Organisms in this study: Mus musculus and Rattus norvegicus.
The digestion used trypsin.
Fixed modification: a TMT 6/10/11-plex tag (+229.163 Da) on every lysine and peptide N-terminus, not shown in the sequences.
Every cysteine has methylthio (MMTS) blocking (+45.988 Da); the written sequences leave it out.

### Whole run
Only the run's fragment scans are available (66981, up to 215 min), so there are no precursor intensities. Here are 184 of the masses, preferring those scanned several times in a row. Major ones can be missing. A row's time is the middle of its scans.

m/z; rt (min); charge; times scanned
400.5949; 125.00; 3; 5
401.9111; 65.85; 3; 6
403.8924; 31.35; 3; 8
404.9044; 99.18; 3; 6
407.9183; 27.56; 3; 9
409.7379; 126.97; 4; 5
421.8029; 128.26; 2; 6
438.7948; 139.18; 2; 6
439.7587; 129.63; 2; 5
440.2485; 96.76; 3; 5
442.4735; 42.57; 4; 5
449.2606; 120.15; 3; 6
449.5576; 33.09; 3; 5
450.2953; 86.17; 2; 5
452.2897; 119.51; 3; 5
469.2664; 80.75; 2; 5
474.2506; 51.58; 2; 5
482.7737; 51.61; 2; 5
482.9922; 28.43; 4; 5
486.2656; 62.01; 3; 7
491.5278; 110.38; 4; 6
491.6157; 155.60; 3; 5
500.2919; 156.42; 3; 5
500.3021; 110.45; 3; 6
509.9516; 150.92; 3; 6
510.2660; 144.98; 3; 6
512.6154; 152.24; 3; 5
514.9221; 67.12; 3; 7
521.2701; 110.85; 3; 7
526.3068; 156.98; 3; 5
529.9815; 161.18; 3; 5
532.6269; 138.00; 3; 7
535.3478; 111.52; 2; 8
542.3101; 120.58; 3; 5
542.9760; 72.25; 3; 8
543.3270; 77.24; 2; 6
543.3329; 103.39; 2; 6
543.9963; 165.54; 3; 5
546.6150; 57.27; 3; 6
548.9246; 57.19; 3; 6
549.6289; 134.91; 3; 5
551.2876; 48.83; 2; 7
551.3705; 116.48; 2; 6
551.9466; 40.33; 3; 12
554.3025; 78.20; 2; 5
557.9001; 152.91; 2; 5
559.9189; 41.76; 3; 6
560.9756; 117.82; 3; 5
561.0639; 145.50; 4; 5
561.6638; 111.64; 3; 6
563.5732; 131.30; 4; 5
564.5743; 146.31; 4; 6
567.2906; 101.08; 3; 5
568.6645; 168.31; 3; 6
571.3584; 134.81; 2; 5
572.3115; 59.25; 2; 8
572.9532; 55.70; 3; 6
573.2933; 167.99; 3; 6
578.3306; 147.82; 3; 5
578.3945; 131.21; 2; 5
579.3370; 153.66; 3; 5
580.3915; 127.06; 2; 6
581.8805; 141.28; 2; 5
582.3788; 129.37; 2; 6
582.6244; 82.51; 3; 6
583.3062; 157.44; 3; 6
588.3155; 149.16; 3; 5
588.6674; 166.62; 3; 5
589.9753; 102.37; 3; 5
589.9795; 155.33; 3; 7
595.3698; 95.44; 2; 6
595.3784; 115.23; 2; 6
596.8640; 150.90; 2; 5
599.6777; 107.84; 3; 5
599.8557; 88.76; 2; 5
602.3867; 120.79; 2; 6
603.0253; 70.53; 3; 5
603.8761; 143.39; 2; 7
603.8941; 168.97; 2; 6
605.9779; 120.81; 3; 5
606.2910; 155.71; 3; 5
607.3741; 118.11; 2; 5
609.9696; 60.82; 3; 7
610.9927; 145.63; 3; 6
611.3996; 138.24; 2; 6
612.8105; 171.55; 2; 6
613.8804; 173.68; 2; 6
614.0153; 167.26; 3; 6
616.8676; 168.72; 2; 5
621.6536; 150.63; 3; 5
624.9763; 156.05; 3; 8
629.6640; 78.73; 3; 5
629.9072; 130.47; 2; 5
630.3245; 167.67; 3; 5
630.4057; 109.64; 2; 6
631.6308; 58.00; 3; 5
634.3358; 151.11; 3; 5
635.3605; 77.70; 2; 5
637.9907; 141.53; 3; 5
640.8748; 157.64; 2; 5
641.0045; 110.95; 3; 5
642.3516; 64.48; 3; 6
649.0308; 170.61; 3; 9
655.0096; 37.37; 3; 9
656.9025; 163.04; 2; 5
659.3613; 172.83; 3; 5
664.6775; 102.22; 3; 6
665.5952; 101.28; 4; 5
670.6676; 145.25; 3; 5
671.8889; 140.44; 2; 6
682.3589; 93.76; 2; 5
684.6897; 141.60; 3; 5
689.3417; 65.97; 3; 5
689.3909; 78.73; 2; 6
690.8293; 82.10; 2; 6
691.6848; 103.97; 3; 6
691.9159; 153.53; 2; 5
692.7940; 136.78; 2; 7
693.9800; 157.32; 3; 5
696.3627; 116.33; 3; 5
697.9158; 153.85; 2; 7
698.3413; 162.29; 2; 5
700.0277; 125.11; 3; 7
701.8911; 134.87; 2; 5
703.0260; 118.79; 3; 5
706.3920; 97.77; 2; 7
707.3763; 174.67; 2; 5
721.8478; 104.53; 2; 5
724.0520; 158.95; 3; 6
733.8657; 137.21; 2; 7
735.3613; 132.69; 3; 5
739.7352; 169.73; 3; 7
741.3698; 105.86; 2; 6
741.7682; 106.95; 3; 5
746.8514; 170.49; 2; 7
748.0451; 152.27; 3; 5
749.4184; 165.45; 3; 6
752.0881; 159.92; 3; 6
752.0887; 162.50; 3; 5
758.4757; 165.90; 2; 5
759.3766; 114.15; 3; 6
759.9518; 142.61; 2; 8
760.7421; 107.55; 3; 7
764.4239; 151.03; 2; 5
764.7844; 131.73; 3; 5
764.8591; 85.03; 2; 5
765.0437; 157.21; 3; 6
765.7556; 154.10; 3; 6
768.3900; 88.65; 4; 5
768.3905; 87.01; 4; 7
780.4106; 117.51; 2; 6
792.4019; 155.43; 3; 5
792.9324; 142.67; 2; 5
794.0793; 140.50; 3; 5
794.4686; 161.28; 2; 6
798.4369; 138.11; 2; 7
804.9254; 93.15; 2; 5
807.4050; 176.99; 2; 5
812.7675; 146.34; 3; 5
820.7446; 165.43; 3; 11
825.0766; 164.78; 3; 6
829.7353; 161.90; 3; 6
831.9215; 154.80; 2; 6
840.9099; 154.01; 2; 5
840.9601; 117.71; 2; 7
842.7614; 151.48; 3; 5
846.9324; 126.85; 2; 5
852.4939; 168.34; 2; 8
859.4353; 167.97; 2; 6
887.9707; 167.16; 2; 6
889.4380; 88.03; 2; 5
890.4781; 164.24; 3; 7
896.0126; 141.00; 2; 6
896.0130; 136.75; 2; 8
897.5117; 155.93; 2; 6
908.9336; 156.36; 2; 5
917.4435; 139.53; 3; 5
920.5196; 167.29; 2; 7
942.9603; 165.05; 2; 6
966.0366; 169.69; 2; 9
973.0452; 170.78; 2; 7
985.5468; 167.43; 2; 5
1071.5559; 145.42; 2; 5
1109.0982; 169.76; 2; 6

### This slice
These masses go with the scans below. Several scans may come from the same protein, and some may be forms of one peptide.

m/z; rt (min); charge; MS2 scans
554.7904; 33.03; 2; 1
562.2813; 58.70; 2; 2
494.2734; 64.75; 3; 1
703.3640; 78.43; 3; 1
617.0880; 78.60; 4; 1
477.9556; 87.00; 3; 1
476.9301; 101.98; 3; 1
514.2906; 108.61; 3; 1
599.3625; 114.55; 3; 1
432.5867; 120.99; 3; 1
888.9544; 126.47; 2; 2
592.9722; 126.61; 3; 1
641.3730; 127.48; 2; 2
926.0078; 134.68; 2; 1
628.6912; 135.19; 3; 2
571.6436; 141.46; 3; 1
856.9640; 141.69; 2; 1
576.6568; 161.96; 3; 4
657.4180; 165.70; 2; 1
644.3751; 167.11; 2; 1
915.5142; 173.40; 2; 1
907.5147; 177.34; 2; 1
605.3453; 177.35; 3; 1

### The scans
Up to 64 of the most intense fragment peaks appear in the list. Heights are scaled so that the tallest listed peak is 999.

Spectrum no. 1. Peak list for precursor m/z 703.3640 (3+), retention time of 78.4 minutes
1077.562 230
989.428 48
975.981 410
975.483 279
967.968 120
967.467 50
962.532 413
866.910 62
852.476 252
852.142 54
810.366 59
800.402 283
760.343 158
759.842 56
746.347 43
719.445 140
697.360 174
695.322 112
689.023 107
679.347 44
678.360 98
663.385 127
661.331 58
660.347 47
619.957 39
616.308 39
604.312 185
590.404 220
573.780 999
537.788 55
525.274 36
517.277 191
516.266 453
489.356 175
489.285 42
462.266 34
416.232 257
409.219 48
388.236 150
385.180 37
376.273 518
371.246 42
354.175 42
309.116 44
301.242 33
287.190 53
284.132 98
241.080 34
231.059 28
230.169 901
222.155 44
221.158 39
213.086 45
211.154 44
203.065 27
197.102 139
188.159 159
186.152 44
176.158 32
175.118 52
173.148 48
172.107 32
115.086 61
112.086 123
Peptide candidates:
- GETSGRVDDNEETIK	confident
From: Adenylate kinase isoenzyme 1 (Ak1, P39069, Rattus norvegicus)
Labelled peaks:
| m/z | ion |
|---|---|
| 112.086 | immonium R-NH3 |
| 203.065 | int DD-CO |
| 230.169 | whole tag |
| 231.059 | int DD |
| 287.190 | b1 |
| 376.273 | y1 |
| 388.236 | a2 |
| 409.219 | b6(2+) |
| 416.232 | b2 |
| 489.285 | a3 |
| 489.356 | y2 |
| 516.266 | b8(2+) |
| 517.277 | b3 |
| 573.780 | b9(2+) |
| 590.404 | y3 |
| 604.312 | b4 |
| 661.331 | b5 |
| 695.322 | b11(2+) |
| 697.360 | p-H2O(3+) |
| 719.445 | y4 |
| 759.842 | b12(2+) |
| 800.402 | b6-NH3 |
| 810.366 | b13(2+) |
| 866.910 | b14(2+) |
| 962.532 | y6 |
| 1077.562 | y7 |

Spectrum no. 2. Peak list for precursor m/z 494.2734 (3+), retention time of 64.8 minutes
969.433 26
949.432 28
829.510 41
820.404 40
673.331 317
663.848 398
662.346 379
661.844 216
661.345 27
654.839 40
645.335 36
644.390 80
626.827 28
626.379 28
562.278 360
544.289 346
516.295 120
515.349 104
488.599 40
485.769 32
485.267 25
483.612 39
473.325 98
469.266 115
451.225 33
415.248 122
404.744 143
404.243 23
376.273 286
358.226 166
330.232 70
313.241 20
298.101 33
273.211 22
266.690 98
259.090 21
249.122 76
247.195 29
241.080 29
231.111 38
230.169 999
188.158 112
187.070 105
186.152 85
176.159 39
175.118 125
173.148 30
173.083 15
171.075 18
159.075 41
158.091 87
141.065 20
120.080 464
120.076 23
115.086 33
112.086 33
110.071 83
Peptide candidates:
- QGEEFERK	confident
From: Adenylate kinase isoenzyme 1 (Ak1, P39069, Rattus norvegicus)
Labelled peaks:
| m/z | ion |
|---|---|
| 112.086 | immonium R-NH3 |
| 120.080 | immonium F |
| 230.169 | whole tag |
| 266.690 | y2(2+) |
| 330.232 | a1 |
| 358.226 | b1 |
| 376.273 | y1 |
| 404.744 | y4(2+) |
| 415.248 | b2 |
| 469.266 | y5(2+) |
| 488.599 | p-NH3(3+) |
| 515.349 | y2-NH3 |
| 516.295 | a3 |
| 544.289 | b3 |
| 644.390 | y3-NH3 |
| 645.335 | a4 |
| 673.331 | b4 |
| 820.404 | b5 |
| 949.432 | b6 |

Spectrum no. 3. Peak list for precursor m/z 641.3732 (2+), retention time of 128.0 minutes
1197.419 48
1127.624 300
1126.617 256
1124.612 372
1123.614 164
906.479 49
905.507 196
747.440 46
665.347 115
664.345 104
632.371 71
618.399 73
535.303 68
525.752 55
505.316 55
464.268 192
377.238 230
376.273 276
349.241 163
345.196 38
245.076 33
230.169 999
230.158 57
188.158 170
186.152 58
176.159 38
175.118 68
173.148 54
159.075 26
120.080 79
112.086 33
Peptide candidates:
- FSALEEK	likely
- FSAELEK	unlikely
These differ by one swap of neighbours.
From: Myomegalin (Pde4dip, Q9WUJ3, Rattus norvegicus), if the peptide is right
Labelled peaks under the best match:
| m/z | ion |
|---|---|
| 120.080 | immonium F |
| 230.169 | whole tag |
| 349.241 | a1 |
| 376.273 | y1 |
| 377.238 | b1 |
| 464.268 | b2 |
| 505.316 | y2 |
| 535.303 | b3 |
| 632.371 | p-H2O(2+) |
| 747.440 | y4 |
| 905.507 | y6 |
| 906.479 | b6 |

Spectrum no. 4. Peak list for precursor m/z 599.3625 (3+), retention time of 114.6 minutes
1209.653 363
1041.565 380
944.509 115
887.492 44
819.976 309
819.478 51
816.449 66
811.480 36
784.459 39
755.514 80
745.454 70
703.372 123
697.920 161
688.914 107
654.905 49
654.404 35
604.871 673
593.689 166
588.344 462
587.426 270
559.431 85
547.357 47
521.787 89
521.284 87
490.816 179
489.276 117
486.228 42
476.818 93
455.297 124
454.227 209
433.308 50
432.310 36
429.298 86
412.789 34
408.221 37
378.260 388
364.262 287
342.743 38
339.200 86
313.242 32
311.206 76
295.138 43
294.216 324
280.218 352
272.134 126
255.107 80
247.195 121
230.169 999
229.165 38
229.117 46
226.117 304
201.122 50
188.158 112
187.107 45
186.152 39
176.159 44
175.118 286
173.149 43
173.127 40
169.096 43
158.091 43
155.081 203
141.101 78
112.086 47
Peptide candidates:
- KPAPGALDVSLNR	confident
From: COP9 signalosome complex subunit 8 (Cops8, Q6P4Z9, Rattus norvegicus)
Labelled peaks:
| m/z | ion |
|---|---|
| 112.086 | immonium R-NH3 |
| 141.101 | int PA-CO |
| 155.081 | int PG |
| 158.091 | y1-NH3 |
| 169.096 | int PA |
| 173.127 | int SL-CO |
| 175.118 | y1 |
| 187.107 | int VS |
| 201.122 | int SL |
| 226.117 | int APG |
| 229.117 | int LD |
| 230.169 | whole tag |
| 272.134 | y2-NH3 |
| 294.216 | b1(2+) |
| 339.200 | int PGAL |
| 342.743 | b2(2+) |
| 378.260 | b3(2+) |
| 454.227 | int PGALD |
| 455.297 | b5(2+) |
| 489.276 | y4 |
| 490.816 | b6(2+) |
| 521.284 | y10(2+) |
| 521.787 | y10(2+) iso1 |
| 547.357 | b7(2+) |
| 559.431 | a1 |
| 587.426 | b1 |
| 588.344 | y5 |
| 593.689 | p-NH3(3+) |
| 604.871 | b8(2+) |
| 654.404 | b9(2+) |
| 654.905 | b9(2+) iso1 |
| 688.914 | b10-H2O(2+) |
| 697.920 | b10(2+) |
| 703.372 | y6 |
| 745.454 | b11-H2O(2+) |
| 755.514 | b3 |
| 811.480 | b12(2+) |
| 816.449 | y7 |
| 887.492 | y8 |
| 944.509 | y9 |
| 1041.565 | y10 |
| 1209.653 | y12 |

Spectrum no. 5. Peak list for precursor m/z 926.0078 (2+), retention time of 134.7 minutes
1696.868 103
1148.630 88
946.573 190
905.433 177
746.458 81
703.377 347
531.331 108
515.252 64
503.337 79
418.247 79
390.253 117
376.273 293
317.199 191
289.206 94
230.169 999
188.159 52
Peptide candidates:
- STLGDSDTVAGLEK	confident
From: Myomegalin (Pde4dip, Q9WUJ3, Rattus norvegicus)
Labelled peaks:
| m/z | ion |
|---|---|
| 230.169 | whole tag |
| 289.206 | a1 |
| 317.199 | b1 |
| 376.273 | y1 |
| 390.253 | a2 |
| 418.247 | b2 |
| 503.337 | a3 |
| 531.331 | b3 |
| 703.377 | b5 |
| 746.458 | y5 |
| 905.433 | b7 |
| 946.573 | y7 |
| 1148.630 | y9 |

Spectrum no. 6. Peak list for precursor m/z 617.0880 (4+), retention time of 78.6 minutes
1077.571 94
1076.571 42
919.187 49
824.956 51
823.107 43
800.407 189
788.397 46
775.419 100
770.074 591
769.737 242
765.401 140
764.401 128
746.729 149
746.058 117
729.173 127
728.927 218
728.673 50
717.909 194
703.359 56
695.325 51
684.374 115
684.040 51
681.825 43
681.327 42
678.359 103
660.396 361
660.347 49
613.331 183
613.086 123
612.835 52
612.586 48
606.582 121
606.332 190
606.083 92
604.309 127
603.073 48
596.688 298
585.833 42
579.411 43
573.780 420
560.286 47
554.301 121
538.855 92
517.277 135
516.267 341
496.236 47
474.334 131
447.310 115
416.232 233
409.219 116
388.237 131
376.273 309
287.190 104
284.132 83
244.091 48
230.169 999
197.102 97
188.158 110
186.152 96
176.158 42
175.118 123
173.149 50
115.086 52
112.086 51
Compared with scan 1, the neutral mass is about 357.25 Da heavier. Recurring here: scan 1's b2, b3, b4, b6(2+), b8(2+), b9(2+), b11(2+) and y1.
Peptide candidates:
- GETSGRVDDNEETIKK	confident
From: Adenylate kinase isoenzyme 1 (Ak1, P39069, Rattus norvegicus)
Labelled peaks:
| m/z | ion |
|---|---|
| 112.086 | immonium R-NH3 |
| 230.169 | whole tag |
| 287.190 | b1 |
| 376.273 | y1 |
| 388.237 | a2 |
| 409.219 | b6(2+) |
| 416.232 | b2 |
| 474.334 | y4(2+) |
| 516.267 | b8(2+) |
| 517.277 | b3 |
| 538.855 | y5(2+) |
| 573.780 | b9(2+) |
| 604.309 | b4 |
| 612.586 | p-H2O(4+) |
| 612.835 | p-NH3(4+) |
| 613.086 | p-NH3(4+) iso1 |
| 613.331 | p-NH3(4+) iso2 |
| 660.396 | y7(2+) |
| 684.040 | y14(3+) |
| 684.374 | y14(3+) iso1 |
| 695.325 | b11(2+) |
| 717.909 | y8(2+) |
| 775.419 | y9(2+) |
| 800.407 | b6-NH3 |
| 824.956 | y10(2+) |

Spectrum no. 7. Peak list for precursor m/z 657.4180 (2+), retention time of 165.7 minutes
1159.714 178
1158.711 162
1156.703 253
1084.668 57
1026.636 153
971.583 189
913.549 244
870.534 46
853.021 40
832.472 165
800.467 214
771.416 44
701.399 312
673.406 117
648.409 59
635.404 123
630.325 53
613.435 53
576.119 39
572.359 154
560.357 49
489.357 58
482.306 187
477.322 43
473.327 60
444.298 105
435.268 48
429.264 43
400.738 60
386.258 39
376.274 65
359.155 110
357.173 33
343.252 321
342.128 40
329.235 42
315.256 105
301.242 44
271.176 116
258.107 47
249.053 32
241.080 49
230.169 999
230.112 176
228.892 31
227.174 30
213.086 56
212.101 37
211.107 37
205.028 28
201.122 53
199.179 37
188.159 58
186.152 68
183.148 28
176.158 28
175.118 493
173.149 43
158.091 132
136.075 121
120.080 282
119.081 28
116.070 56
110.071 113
Peptide candidates:
- LTQEVLLLR	confident
From: Myomegalin (Pde4dip, Q9WUJ3, Rattus norvegicus)
Labelled peaks:
| m/z | ion |
|---|---|
| 158.091 | y1-NH3 |
| 175.118 | y1 |
| 230.169 | whole tag |
| 271.176 | y2-NH3 |
| 315.256 | a1 |
| 343.252 | b1 |
| 357.173 | int QEV |
| 359.155 | int TQE |
| 444.298 | b2 |
| 572.359 | b3 |
| 613.435 | y5 |
| 648.409 | p-H2O(2+) |
| 673.406 | a4 |
| 701.399 | b4 |
| 800.467 | b5 |
| 870.534 | y7 |
| 913.549 | b6 |
| 971.583 | y8 |
| 1026.636 | b7 |

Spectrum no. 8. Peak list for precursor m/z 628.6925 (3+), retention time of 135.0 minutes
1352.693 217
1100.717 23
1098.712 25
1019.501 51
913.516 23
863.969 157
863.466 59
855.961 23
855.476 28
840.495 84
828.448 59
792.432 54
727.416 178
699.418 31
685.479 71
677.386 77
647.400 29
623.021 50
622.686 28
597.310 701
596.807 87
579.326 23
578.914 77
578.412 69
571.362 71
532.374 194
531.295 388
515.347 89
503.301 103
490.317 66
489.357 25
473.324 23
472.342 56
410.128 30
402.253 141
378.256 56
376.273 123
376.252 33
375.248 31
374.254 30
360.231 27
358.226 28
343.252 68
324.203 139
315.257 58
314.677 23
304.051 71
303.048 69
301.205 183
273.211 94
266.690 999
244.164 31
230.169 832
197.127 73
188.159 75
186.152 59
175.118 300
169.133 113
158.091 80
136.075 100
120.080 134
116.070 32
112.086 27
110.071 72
Peptide candidates:
- ATEPVISFYDKR	confident
From: Adenylate kinase isoenzyme 1 (Ak1, P39069, Rattus norvegicus)
Labelled peaks:
| m/z | ion |
|---|---|
| 112.086 | immonium R-NH3 |
| 120.080 | immonium F |
| 136.075 | immonium Y |
| 158.091 | y1-NH3 |
| 169.133 | int PV-CO |
| 175.118 | y1 |
| 197.127 | int PV |
| 230.169 | whole tag |
| 266.690 | y2(2+) |
| 273.211 | a1 |
| 301.205 | b1 |
| 324.203 | y3(2+) |
| 374.254 | a2 |
| 402.253 | b2 |
| 503.301 | a3 |
| 515.347 | y2-NH3 |
| 531.295 | b3 |
| 532.374 | y2 |
| 579.326 | y7(2+) |
| 622.686 | p-H2O(3+) |
| 623.021 | p-H2O(3+) iso1 |
| 647.400 | y3 |
| 677.386 | y9(2+) |
| 699.418 | a5 |
| 727.416 | b5 |
| 792.432 | y11(2+) |
| 840.495 | b6 |
| 855.476 | b11(2+) |
| 1352.693 | b10 |

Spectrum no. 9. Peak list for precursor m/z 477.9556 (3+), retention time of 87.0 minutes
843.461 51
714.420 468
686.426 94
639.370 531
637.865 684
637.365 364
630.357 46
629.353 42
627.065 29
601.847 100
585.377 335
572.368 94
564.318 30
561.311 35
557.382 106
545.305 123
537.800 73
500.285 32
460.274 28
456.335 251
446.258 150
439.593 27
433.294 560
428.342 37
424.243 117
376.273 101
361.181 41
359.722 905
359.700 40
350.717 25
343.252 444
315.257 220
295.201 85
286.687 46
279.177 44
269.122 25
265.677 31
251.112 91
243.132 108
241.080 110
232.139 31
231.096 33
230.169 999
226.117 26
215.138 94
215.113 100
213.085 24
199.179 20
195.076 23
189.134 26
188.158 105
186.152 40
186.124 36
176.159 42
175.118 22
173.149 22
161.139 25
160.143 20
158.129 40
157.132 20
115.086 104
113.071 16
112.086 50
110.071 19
Peptide candidates:
- LLEEERGK	possible
- ILEEERGK	possible
These differ only by I and L, which have the same mass.
From: Prolyl 4-hydroxylase subunit alpha-2 (P4ha2, Q60716, Mus musculus) (or a close relative)
Labelled peaks under the best match:
| m/z | ion |
|---|---|
| 112.086 | immonium R-NH3 |
| 215.138 | int LE-CO |
| 230.169 | whole tag |
| 243.132 | int LE |
| 286.687 | y3-NH3(2+) |
| 295.201 | y3(2+) |
| 315.257 | a1 |
| 343.252 | b1 |
| 350.717 | y4-H2O(2+) |
| 359.722 | y4(2+) |
| 376.273 | y1 |
| 424.243 | y5(2+) |
| 428.342 | a2 |
| 433.294 | y2 |
| 456.335 | b2 |
| 500.285 | b6(2+) |
| 545.305 | y7(2+) |
| 557.382 | a3 |
| 572.368 | y3-NH3 |
| 585.377 | b3 |
| 686.426 | a4 |
| 714.420 | b4 |
| 843.461 | b5 |

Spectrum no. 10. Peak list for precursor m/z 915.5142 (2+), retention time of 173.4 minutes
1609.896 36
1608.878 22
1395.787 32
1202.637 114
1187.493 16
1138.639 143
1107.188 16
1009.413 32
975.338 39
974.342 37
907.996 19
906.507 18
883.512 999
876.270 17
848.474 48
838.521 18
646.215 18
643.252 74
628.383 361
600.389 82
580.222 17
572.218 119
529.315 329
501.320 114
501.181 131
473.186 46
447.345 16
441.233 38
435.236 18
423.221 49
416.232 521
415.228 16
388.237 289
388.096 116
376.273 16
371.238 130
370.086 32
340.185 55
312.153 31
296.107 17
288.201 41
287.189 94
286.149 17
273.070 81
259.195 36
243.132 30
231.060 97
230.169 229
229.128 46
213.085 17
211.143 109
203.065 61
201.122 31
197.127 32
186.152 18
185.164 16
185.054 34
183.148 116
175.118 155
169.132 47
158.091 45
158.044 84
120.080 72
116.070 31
Peptide candidates:
- GELVPLETVLDM[Oxidation]LR	confident
From: Adenylate kinase isoenzyme 1 (Ak1, P39069, Rattus norvegicus)
Labelled peaks:
| m/z | ion |
|---|---|
| 158.091 | y1-NH3 |
| 175.118 | y1 |
| 230.169 | whole tag |
| 259.195 | a1 |
| 287.189 | b1 |
| 288.201 | y2 |
| 340.185 | int PLE |
| 371.238 | y3-CH4SO |
| 388.237 | a2 |
| 416.232 | b2 |
| 435.236 | y3 |
| 441.233 | int PLET |
| 501.320 | a3 |
| 529.315 | b3 |
| 600.389 | a4 |
| 628.383 | b4 |
| 838.521 | b6 |
| 883.512 | p-CH4SO(2+) |
| 906.507 | p-H2O(2+) |
| 1138.639 | y10-CH4SO |
| 1202.637 | y10 |
| 1395.787 | b11 |

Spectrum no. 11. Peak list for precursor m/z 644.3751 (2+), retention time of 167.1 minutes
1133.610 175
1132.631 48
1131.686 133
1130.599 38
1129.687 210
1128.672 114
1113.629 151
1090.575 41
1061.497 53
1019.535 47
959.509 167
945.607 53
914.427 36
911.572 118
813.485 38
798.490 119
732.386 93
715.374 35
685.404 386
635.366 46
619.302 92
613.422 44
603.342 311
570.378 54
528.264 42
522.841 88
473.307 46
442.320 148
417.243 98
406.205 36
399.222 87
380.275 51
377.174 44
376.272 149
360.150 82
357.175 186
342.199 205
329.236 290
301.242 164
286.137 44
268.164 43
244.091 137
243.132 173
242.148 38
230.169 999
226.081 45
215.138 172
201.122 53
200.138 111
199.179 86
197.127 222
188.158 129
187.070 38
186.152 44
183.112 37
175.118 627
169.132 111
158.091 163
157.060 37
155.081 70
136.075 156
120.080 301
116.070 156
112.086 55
Peptide candidates:
- VLQDLLSDR	confident
From: Myomegalin (Pde4dip, Q9WUJ3, Rattus norvegicus)
Labelled peaks:
| m/z | ion |
|---|---|
| 112.086 | immonium R-NH3 |
| 158.091 | y1-NH3 |
| 175.118 | y1 |
| 230.169 | whole tag |
| 301.242 | a1 |
| 329.236 | b1 |
| 342.199 | int DLL |
| 357.175 | int LQD |
| 360.150 | y3-NH3 |
| 377.174 | y3 |
| 442.320 | b2 |
| 570.378 | b3 |
| 603.342 | y5 |
| 635.366 | p-H2O(2+) |
| 685.404 | b4 |
| 798.490 | b5 |
| 911.572 | b6 |
| 959.509 | y8 |
| 1113.629 | b8 |

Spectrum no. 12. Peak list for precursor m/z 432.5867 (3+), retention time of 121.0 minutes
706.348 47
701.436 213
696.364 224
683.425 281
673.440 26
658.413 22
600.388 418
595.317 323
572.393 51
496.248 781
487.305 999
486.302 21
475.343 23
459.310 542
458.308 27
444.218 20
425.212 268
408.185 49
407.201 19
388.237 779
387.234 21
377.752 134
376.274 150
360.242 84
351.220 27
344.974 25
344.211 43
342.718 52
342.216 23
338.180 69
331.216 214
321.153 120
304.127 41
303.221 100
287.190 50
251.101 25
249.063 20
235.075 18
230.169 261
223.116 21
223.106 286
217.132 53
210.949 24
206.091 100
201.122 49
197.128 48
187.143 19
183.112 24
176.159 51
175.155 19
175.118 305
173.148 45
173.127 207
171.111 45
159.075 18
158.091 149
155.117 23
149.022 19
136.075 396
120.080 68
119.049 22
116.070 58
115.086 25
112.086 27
Peptide candidates:
- TGVLTVASYR	confident
From: Prolyl 4-hydroxylase subunit alpha-2 (P4ha2, Q60716, Mus musculus)
Labelled peaks:
| m/z | ion |
|---|---|
| 112.086 | immonium R-NH3 |
| 136.075 | immonium Y |
| 158.091 | y1-NH3 |
| 159.075 | int AS |
| 171.111 | int VA |
| 173.127 | int TV-CO |
| 175.118 | y1 |
| 183.112 | int TV-H2O |
| 201.122 | int TV |
| 223.106 | int SY-CO |
| 230.169 | whole tag |
| 251.101 | int SY |
| 303.221 | a1 |
| 321.153 | y2-NH3 |
| 331.216 | b1 |
| 338.180 | y2 |
| 360.242 | a2 |
| 388.237 | b2 |
| 407.201 | y3-H2O |
| 408.185 | y3-NH3 |
| 425.212 | y3 |
| 459.310 | a3 |
| 487.305 | b3 |
| 496.248 | y4 |
| 572.393 | a4 |
| 595.317 | y5 |
| 600.388 | b4 |
| 673.440 | a5 |
| 683.425 | b5-H2O |
| 696.364 | y6 |
| 701.436 | b5 |

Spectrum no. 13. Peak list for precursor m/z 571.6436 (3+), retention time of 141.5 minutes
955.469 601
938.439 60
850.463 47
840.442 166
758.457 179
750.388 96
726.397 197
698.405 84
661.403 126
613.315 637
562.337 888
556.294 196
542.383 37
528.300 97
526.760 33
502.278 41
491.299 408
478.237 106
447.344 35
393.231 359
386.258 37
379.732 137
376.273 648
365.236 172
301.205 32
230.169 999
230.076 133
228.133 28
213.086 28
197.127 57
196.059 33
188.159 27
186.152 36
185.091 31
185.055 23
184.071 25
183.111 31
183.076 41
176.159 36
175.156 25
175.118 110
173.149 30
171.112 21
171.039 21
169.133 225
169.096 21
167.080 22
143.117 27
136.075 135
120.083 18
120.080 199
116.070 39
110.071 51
Peptide candidates:
- YYGINDPVADK	confident
From: Pre-mRNA-splicing factor RBM22 (Rbm22, Q4V7D7, Rattus norvegicus)
Labelled peaks:
| m/z | ion |
|---|---|
| 136.075 | immonium Y |
| 143.117 | int GI-CO |
| 169.133 | int PV-CO |
| 171.112 | int GI |
| 185.091 | int DP-CO |
| 197.127 | int PV |
| 213.086 | int DP |
| 228.133 | int IN |
| 230.076 | int ND |
| 230.169 | whole tag |
| 365.236 | a1 |
| 376.273 | y1 |
| 379.732 | y5(2+) |
| 393.231 | b1 |
| 491.299 | y2 |
| 528.300 | a2 |
| 556.294 | b2 |
| 562.337 | y3 |
| 613.315 | b3 |
| 661.403 | y4 |
| 698.405 | a4 |
| 726.397 | b4 |
| 758.457 | y5 |
| 840.442 | b5 |
| 938.439 | b6-NH3 |
| 955.469 | b6 |

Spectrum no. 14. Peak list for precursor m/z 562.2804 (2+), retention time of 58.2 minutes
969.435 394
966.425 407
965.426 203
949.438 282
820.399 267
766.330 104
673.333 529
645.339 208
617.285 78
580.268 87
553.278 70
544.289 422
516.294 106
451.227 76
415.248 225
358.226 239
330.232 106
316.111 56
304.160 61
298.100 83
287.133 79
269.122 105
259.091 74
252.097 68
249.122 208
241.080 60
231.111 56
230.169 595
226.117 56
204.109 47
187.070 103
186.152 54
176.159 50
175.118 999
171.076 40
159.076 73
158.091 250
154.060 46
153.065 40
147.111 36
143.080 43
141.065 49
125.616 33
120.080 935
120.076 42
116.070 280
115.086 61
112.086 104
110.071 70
Against scan 2, this peptide measures about 357.25 Da lighter. Shared peaks include that scan's b1, b2, b3, b4, b5 and b6.
Peptide candidates:
- QGEEFER	confident
From: Adenylate kinase isoenzyme 1 (Ak1, P39069, Rattus norvegicus)
Labelled peaks:
| m/z | ion |
|---|---|
| 112.086 | immonium R-NH3 |
| 120.080 | immonium F |
| 158.091 | y1-NH3 |
| 159.076 | int GE-CO |
| 175.118 | y1 |
| 187.070 | int GE |
| 230.169 | whole tag |
| 241.080 | int EE-H2O |
| 259.091 | int EE |
| 287.133 | y2-NH3 |
| 298.100 | int GEE-H2O |
| 304.160 | y2 |
| 316.111 | int GEE |
| 330.232 | a1 |
| 358.226 | b1 |
| 415.248 | b2 |
| 451.227 | y3 |
| 516.294 | a3 |
| 544.289 | b3 |
| 553.278 | p-H2O(2+) |
| 580.268 | y4 |
| 645.339 | a4 |
| 673.333 | b4 |
| 766.330 | y6 |
| 820.399 | b5 |
| 949.438 | b6 |

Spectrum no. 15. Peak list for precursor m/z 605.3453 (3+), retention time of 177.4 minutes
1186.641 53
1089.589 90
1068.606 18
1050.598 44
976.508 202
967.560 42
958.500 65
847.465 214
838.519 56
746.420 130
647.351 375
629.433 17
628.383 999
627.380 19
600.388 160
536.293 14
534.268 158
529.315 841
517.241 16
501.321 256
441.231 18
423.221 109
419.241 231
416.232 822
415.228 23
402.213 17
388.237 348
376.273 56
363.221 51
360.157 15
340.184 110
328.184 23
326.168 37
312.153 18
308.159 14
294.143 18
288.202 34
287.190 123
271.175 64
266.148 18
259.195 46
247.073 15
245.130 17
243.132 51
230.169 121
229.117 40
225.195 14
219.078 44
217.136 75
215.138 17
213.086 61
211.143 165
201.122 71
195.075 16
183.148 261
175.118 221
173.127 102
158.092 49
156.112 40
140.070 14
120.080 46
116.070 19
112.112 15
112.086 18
Compared with scan 10, this peptide measures about 16.00 Da lighter. The peaks in common include that scan's b1, b2, b3, b4, b6, y1 and y2. Moved by the same mass: that scan's y3 to 419.241, y10 to 1186.641.
Peptide candidates:
- GELVPLETVLDMLR	confident
From: Adenylate kinase isoenzyme 1 (Ak1, P39069, Rattus norvegicus)
Labelled peaks:
| m/z | ion |
|---|---|
| 112.086 | immonium R-NH3 |
| 158.092 | y1-NH3 |
| 173.127 | int TV-CO |
| 175.118 | y1 |
| 183.148 | int PL-CO |
| 201.122 | int TV |
| 211.143 | int PL |
| 215.138 | int EL-CO |
| 217.136 | int ML-CO |
| 219.078 | int DM-CO |
| 229.117 | int LD |
| 230.169 | whole tag |
| 243.132 | int EL |
| 245.130 | int ML |
| 247.073 | int DM |
| 259.195 | a1 |
| 271.175 | y2-NH3 |
| 287.190 | b1 |
| 288.202 | y2 |
| 328.184 | int VLD |
| 340.184 | int PLE |
| 360.157 | int LDM |
| 388.237 | a2 |
| 402.213 | y3-NH3 |
| 415.228 | y7-H2O(2+) |
| 416.232 | b2 |
| 419.241 | y3 |
| 441.231 | int PLET |
| 501.321 | a3 |
| 517.241 | y4-NH3 |
| 529.315 | b3 |
| 534.268 | y4 |
| 536.293 | y9-H2O(2+) |
| 600.388 | a4 |
| 628.383 | b4 |
| 647.351 | y5 |
| 746.420 | y6 |
| 838.519 | b6 |
| 847.465 | y7 |
| 958.500 | y8-H2O |
| 967.560 | b7 |
| 976.508 | y8 |
| 1050.598 | b8-H2O |
| 1068.606 | b8 |
| 1089.589 | y9 |
| 1186.641 | y10 |

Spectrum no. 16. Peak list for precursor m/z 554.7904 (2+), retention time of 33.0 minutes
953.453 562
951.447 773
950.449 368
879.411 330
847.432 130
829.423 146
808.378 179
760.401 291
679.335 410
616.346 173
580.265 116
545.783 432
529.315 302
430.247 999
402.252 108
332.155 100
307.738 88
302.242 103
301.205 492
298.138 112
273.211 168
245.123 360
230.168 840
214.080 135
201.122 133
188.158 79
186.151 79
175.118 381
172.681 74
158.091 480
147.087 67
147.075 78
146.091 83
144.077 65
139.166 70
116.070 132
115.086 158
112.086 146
Peptide candidates:
- AEVSSGSSR	confident
From: Adenylate kinase isoenzyme 1 (Ak1, P39069, Rattus norvegicus)
Labelled peaks:
| m/z | ion |
|---|---|
| 112.086 | immonium R-NH3 |
| 158.091 | y1-NH3 |
| 175.118 | y1 |
| 230.168 | whole tag |
| 245.123 | y2-NH3 |
| 273.211 | a1 |
| 301.205 | b1 |
| 332.155 | y3-NH3 |
| 402.252 | a2 |
| 430.247 | b2 |
| 529.315 | b3 |
| 545.783 | p-H2O(2+) |
| 580.265 | y6 |
| 616.346 | b4 |
| 679.335 | y7 |
| 760.401 | b6 |
| 808.378 | y8 |
| 829.423 | b7-H2O |
| 847.432 | b7 |

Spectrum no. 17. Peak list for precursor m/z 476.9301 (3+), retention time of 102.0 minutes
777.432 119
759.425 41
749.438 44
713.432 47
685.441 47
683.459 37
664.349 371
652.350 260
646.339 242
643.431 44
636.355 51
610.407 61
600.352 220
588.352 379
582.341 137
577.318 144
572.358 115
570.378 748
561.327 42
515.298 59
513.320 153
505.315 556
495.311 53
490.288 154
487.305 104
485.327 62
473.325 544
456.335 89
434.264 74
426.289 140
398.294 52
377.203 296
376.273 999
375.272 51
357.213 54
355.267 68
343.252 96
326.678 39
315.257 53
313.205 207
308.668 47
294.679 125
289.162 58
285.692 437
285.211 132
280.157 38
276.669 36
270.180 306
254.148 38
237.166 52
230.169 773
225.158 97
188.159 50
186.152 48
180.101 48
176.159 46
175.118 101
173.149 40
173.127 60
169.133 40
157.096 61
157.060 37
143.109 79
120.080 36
Peptide candidates:
- M[Oxidation]LSSIM[Oxidation]EK	confident
From: Adenylate kinase isoenzyme 1 (Ak1, P39069, Rattus norvegicus)
Labelled peaks:
| m/z | ion |
|---|---|
| 230.169 | whole tag |
| 294.679 | y3-CH4SO(2+) |
| 326.678 | y3(2+) |
| 376.273 | y1 |
| 377.203 | b1 |
| 426.289 | b2-CH4SO |
| 487.305 | y2-H2O |
| 490.288 | b2 |
| 505.315 | y2 |
| 513.320 | b3-CH4SO |
| 577.318 | b3 |
| 588.352 | y3-CH4SO |
| 600.352 | b4-CH4SO |
| 636.355 | a4 |
| 646.339 | b4-H2O |
| 652.350 | y3 |
| 664.349 | b4 |
| 713.432 | b5-CH4SO |
| 749.438 | a5 |
| 759.425 | b5-H2O |
| 777.432 | b5 |

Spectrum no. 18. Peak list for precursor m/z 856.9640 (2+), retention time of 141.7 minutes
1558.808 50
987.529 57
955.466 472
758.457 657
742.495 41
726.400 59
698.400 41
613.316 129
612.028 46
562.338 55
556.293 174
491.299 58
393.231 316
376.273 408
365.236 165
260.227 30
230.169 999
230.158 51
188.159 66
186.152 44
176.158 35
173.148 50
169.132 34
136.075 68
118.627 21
Same neutral mass as scan 13, at another charge and at about the same time. The peaks in common include scan 13's b2, b3, b4, b6, y1, y2, y3 and y5.
Peptide candidates:
- YYGINDPVADK	confident
From: Pre-mRNA-splicing factor RBM22 (Rbm22, Q4V7D7, Rattus norvegicus)
Labelled peaks:
| m/z | ion |
|---|---|
| 136.075 | immonium Y |
| 230.169 | whole tag |
| 365.236 | a1 |
| 376.273 | y1 |
| 393.231 | b1 |
| 491.299 | y2 |
| 556.293 | b2 |
| 562.338 | y3 |
| 613.316 | b3 |
| 698.400 | a4 |
| 726.400 | b4 |
| 758.457 | y5 |
| 955.466 | b6 |
| 987.529 | y7 |

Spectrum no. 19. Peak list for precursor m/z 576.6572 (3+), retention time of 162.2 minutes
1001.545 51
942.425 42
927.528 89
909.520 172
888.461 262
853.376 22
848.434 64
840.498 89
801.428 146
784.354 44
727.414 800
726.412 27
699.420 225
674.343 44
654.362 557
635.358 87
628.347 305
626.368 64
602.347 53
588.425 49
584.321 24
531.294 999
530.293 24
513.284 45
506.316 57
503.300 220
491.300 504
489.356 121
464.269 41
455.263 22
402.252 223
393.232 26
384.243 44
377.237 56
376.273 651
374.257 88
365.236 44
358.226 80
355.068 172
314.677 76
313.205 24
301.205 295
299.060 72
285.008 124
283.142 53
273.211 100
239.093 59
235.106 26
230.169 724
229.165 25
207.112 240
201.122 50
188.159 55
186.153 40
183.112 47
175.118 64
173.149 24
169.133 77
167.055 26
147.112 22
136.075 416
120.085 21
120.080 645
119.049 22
Against scan 8, this peptide measures about 156.11 Da lighter. Recurring here: that scan's b1, b2, b3, b5 and b6. Moved by the same mass: that scan's y2 to 376.273 (y1 here), y3 to 491.300 (y2 here).
Peptide candidates:
- ATEPVISFYDK	confident
From: Adenylate kinase isoenzyme 1 (Ak1, P39069, Rattus norvegicus)
Labelled peaks:
| m/z | ion |
|---|---|
| 120.080 | immonium F |
| 136.075 | immonium Y |
| 183.112 | int IS-H2O |
| 201.122 | int IS |
| 207.112 | int SF-CO |
| 230.169 | whole tag |
| 235.106 | int SF |
| 273.211 | a1 |
| 301.205 | b1 |
| 374.257 | a2 |
| 376.273 | y1 |
| 384.243 | b2-H2O |
| 402.252 | b2 |
| 491.300 | y2 |
| 503.300 | a3 |
| 513.284 | b3-H2O |
| 531.294 | b3 |
| 628.347 | b4 |
| 654.362 | y3 |
| 699.420 | a5 |
| 727.414 | b5 |
| 801.428 | y4 |
| 840.498 | b6 |
| 888.461 | y5 |
| 909.520 | b7-H2O |
| 927.528 | b7 |
| 1001.545 | y6 |

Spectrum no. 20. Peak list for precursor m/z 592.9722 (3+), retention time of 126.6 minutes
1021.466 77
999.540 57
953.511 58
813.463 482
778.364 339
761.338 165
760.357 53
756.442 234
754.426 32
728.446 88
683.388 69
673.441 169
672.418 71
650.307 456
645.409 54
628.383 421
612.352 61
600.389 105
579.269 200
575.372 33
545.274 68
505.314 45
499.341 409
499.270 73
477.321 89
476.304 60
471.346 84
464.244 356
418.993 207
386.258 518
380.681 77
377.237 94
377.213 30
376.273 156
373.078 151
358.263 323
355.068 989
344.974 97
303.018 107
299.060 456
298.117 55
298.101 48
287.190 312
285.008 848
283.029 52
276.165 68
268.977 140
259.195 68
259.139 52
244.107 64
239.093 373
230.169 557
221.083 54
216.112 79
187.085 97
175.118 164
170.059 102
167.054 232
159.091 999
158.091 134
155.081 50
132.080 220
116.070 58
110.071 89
Peptide candidates:
- GVLEQGWQADSTTR	confident
From: COP9 signalosome complex subunit 8 (Cops8, Q6P4Z9, Rattus norvegicus)
Labelled peaks:
| m/z | ion |
|---|---|
| 158.091 | y1-NH3 |
| 159.091 | immonium W |
| 175.118 | y1 |
| 216.112 | int GW-CO |
| 230.169 | whole tag |
| 244.107 | int GW |
| 259.139 | y2-NH3 |
| 259.195 | a1 |
| 276.165 | y2 |
| 287.190 | b1 |
| 358.263 | a2 |
| 377.213 | y3 |
| 380.681 | y7-H2O(2+) |
| 386.258 | b2 |
| 464.244 | y4 |
| 471.346 | a3 |
| 499.341 | b3 |
| 579.269 | y5 |
| 600.389 | a4 |
| 628.383 | b4 |
| 650.307 | y6 |
| 728.446 | a5 |
| 756.442 | b5 |
| 760.357 | y7-H2O |
| 761.338 | y7-NH3 |
| 778.364 | y7 |
| 813.463 | b6 |
| 999.540 | b7 |
| 1021.466 | y9 |

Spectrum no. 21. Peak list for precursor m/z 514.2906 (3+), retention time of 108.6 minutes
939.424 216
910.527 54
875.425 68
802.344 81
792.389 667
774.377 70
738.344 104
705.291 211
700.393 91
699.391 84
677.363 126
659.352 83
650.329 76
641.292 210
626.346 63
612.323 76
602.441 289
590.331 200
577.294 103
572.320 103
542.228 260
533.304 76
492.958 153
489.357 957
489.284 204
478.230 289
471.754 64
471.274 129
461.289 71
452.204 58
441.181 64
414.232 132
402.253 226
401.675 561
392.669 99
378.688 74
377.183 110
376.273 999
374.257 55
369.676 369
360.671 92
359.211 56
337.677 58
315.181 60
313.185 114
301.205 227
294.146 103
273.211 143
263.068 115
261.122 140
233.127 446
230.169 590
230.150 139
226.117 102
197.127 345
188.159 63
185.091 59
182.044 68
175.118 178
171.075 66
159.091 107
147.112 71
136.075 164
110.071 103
Peptide candidates:
- ATSTSDM[Oxidation]LLK	confident
From: Pre-mRNA-splicing factor RBM22 (Rbm22, Q4V7D7, Rattus norvegicus)
Labelled peaks:
| m/z | ion |
|---|---|
| 230.169 | whole tag |
| 263.068 | int DM[Oxidation] |
| 273.211 | a1 |
| 301.205 | b1 |
| 374.257 | a2 |
| 376.273 | y1 |
| 402.253 | b2 |
| 461.289 | a3 |
| 471.274 | b3-H2O |
| 489.284 | b3 |
| 489.357 | y2 |
| 492.958 | p-CH4SO(3+) |
| 572.320 | b4-H2O |
| 590.331 | b4 |
| 602.441 | y3 |
| 612.323 | y9-NH3(2+) |
| 659.352 | b5-H2O |
| 677.363 | b5 |
| 774.377 | b6-H2O |
| 792.389 | b6 |
| 875.425 | b7-CH4SO |
| 939.424 | b7 |

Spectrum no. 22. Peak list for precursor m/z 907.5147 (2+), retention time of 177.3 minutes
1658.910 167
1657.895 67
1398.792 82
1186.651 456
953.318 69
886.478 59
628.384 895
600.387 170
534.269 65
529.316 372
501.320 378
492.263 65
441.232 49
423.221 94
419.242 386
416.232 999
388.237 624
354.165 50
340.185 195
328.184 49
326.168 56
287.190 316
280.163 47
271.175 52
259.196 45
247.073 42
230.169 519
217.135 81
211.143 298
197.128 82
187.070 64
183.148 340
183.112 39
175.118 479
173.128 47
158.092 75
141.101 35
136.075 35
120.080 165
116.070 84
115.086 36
Same neutral mass as scan 15, in a different charge state and at about the same time. Shared peaks include that scan's b1, b2, b3, b4, y1, y3, y4 and y10.
Peptide candidates:
- GELVPLETVLDMLR	confident
From: Adenylate kinase isoenzyme 1 (Ak1, P39069, Rattus norvegicus)
Labelled peaks:
| m/z | ion |
|---|---|
| 158.092 | y1-NH3 |
| 175.118 | y1 |
| 183.148 | int PL-CO |
| 197.128 | int VP |
| 211.143 | int PL |
| 230.169 | whole tag |
| 247.073 | int DM |
| 259.196 | a1 |
| 271.175 | y2-NH3 |
| 287.190 | b1 |
| 328.184 | int VLD |
| 340.185 | int PLE |
| 388.237 | a2 |
| 416.232 | b2 |
| 419.242 | y3 |
| 441.232 | int PLET |
| 501.320 | a3 |
| 529.316 | b3 |
| 534.269 | y4 |
| 600.387 | a4 |
| 628.384 | b4 |
| 1186.651 | y10 |
| 1398.792 | y12 |

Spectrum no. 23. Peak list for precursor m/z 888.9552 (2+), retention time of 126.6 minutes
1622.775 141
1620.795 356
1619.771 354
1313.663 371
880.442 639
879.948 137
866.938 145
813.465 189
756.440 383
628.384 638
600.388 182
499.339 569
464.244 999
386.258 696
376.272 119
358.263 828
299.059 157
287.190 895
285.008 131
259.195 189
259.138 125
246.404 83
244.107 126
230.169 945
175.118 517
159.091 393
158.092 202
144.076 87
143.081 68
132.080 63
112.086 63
The same neutral mass as scan 20, in a different charge state and at about the same time. The peaks in common include that scan's b1, b2, b3, b4, b5, b6, y1 and y4.
Peptide candidates:
- GVLEQGWQADSTTR	confident
From: COP9 signalosome complex subunit 8 (Cops8, Q6P4Z9, Rattus norvegicus)
Labelled peaks:
| m/z | ion |
|---|---|
| 112.086 | immonium R-NH3 |
| 158.092 | y1-NH3 |
| 159.091 | immonium W |
| 175.118 | y1 |
| 230.169 | whole tag |
| 244.107 | int GW |
| 259.138 | y2-NH3 |
| 259.195 | a1 |
| 287.190 | b1 |
| 358.263 | a2 |
| 386.258 | b2 |
| 464.244 | y4 |
| 499.339 | b3 |
| 600.388 | a4 |
| 628.384 | b4 |
| 756.440 | b5 |
| 813.465 | b6 |
| 879.948 | p-H2O(2+) |
| 880.442 | p-NH3(2+) |
| 1313.663 | b10 |

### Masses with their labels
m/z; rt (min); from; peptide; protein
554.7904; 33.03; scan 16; AEVSSGSSR; Ak1
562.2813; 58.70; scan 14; QGEEFER; Ak1
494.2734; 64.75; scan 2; QGEEFERK; Ak1
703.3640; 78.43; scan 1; GETSGRVDDNEETIK; Ak1
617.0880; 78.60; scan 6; GETSGRVDDNEETIKK; Ak1
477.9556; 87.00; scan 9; LLEEERGK (I or L uncertain); P4ha2 (or a close relative)
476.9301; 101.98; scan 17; M[Oxidation]LSSIM[Oxidation]EK; Ak1
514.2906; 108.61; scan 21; ATSTSDM[Oxidation]LLK; Rbm22
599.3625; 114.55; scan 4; KPAPGALDVSLNR; Cops8
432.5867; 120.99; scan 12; TGVLTVASYR; P4ha2
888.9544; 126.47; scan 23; GVLEQGWQADSTTR; Cops8
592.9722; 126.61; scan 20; GVLEQGWQADSTTR; Cops8
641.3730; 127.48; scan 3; FSALEEK (uncertain); Pde4dip, if the peptide is right
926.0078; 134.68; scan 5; STLGDSDTVAGLEK; Pde4dip
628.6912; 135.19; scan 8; ATEPVISFYDKR; Ak1
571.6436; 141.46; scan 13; YYGINDPVADK; Rbm22
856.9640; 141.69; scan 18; YYGINDPVADK; Rbm22
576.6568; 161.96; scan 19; ATEPVISFYDK; Ak1
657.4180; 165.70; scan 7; LTQEVLLLR; Pde4dip
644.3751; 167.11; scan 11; VLQDLLSDR; Pde4dip
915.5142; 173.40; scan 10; GELVPLETVLDM[Oxidation]LR; Ak1
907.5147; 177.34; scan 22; GELVPLETVLDMLR; Ak1
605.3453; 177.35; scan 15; GELVPLETVLDMLR; Ak1

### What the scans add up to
- Scans 1, 2, 6, 8, 10, 14, 15, 16, 17, 19 and 22: 9 peptides of Adenylate kinase isoenzyme 1 (Ak1, P39069, Rattus norvegicus). These scans cover residues 45-53, 56-77, 101-108, 133-148 and 156-167 of its 194 residues.
- Scans 4, 20 and 23: 2 peptides of COP9 signalosome complex subunit 8 (Cops8, Q6P4Z9, Rattus norvegicus). These scans cover residues 147-160 and 166-178 of its 209 residues.
- Scans 5, 7 and 11: 3 peptides of Myomegalin (Pde4dip, Q9WUJ3, Rattus norvegicus). These scans cover residues 626-634, 742-755 and 832-840 of its 2324 residues. Scan 3 may belong here too.
- Scans 9 and 12: 2 peptides of Prolyl 4-hydroxylase subunit alpha-2 (P4ha2, Q60716, Mus musculus). These scans cover residues 255-262 and 373-382 of its 537 residues. 1 of the peptides could also come from a close relative.
- Scans 13, 18 and 21: 2 peptides of Pre-mRNA-splicing factor RBM22 (Rbm22, Q4V7D7, Rattus norvegicus). These scans cover residues 140-149 and 202-212 of its 420 residues.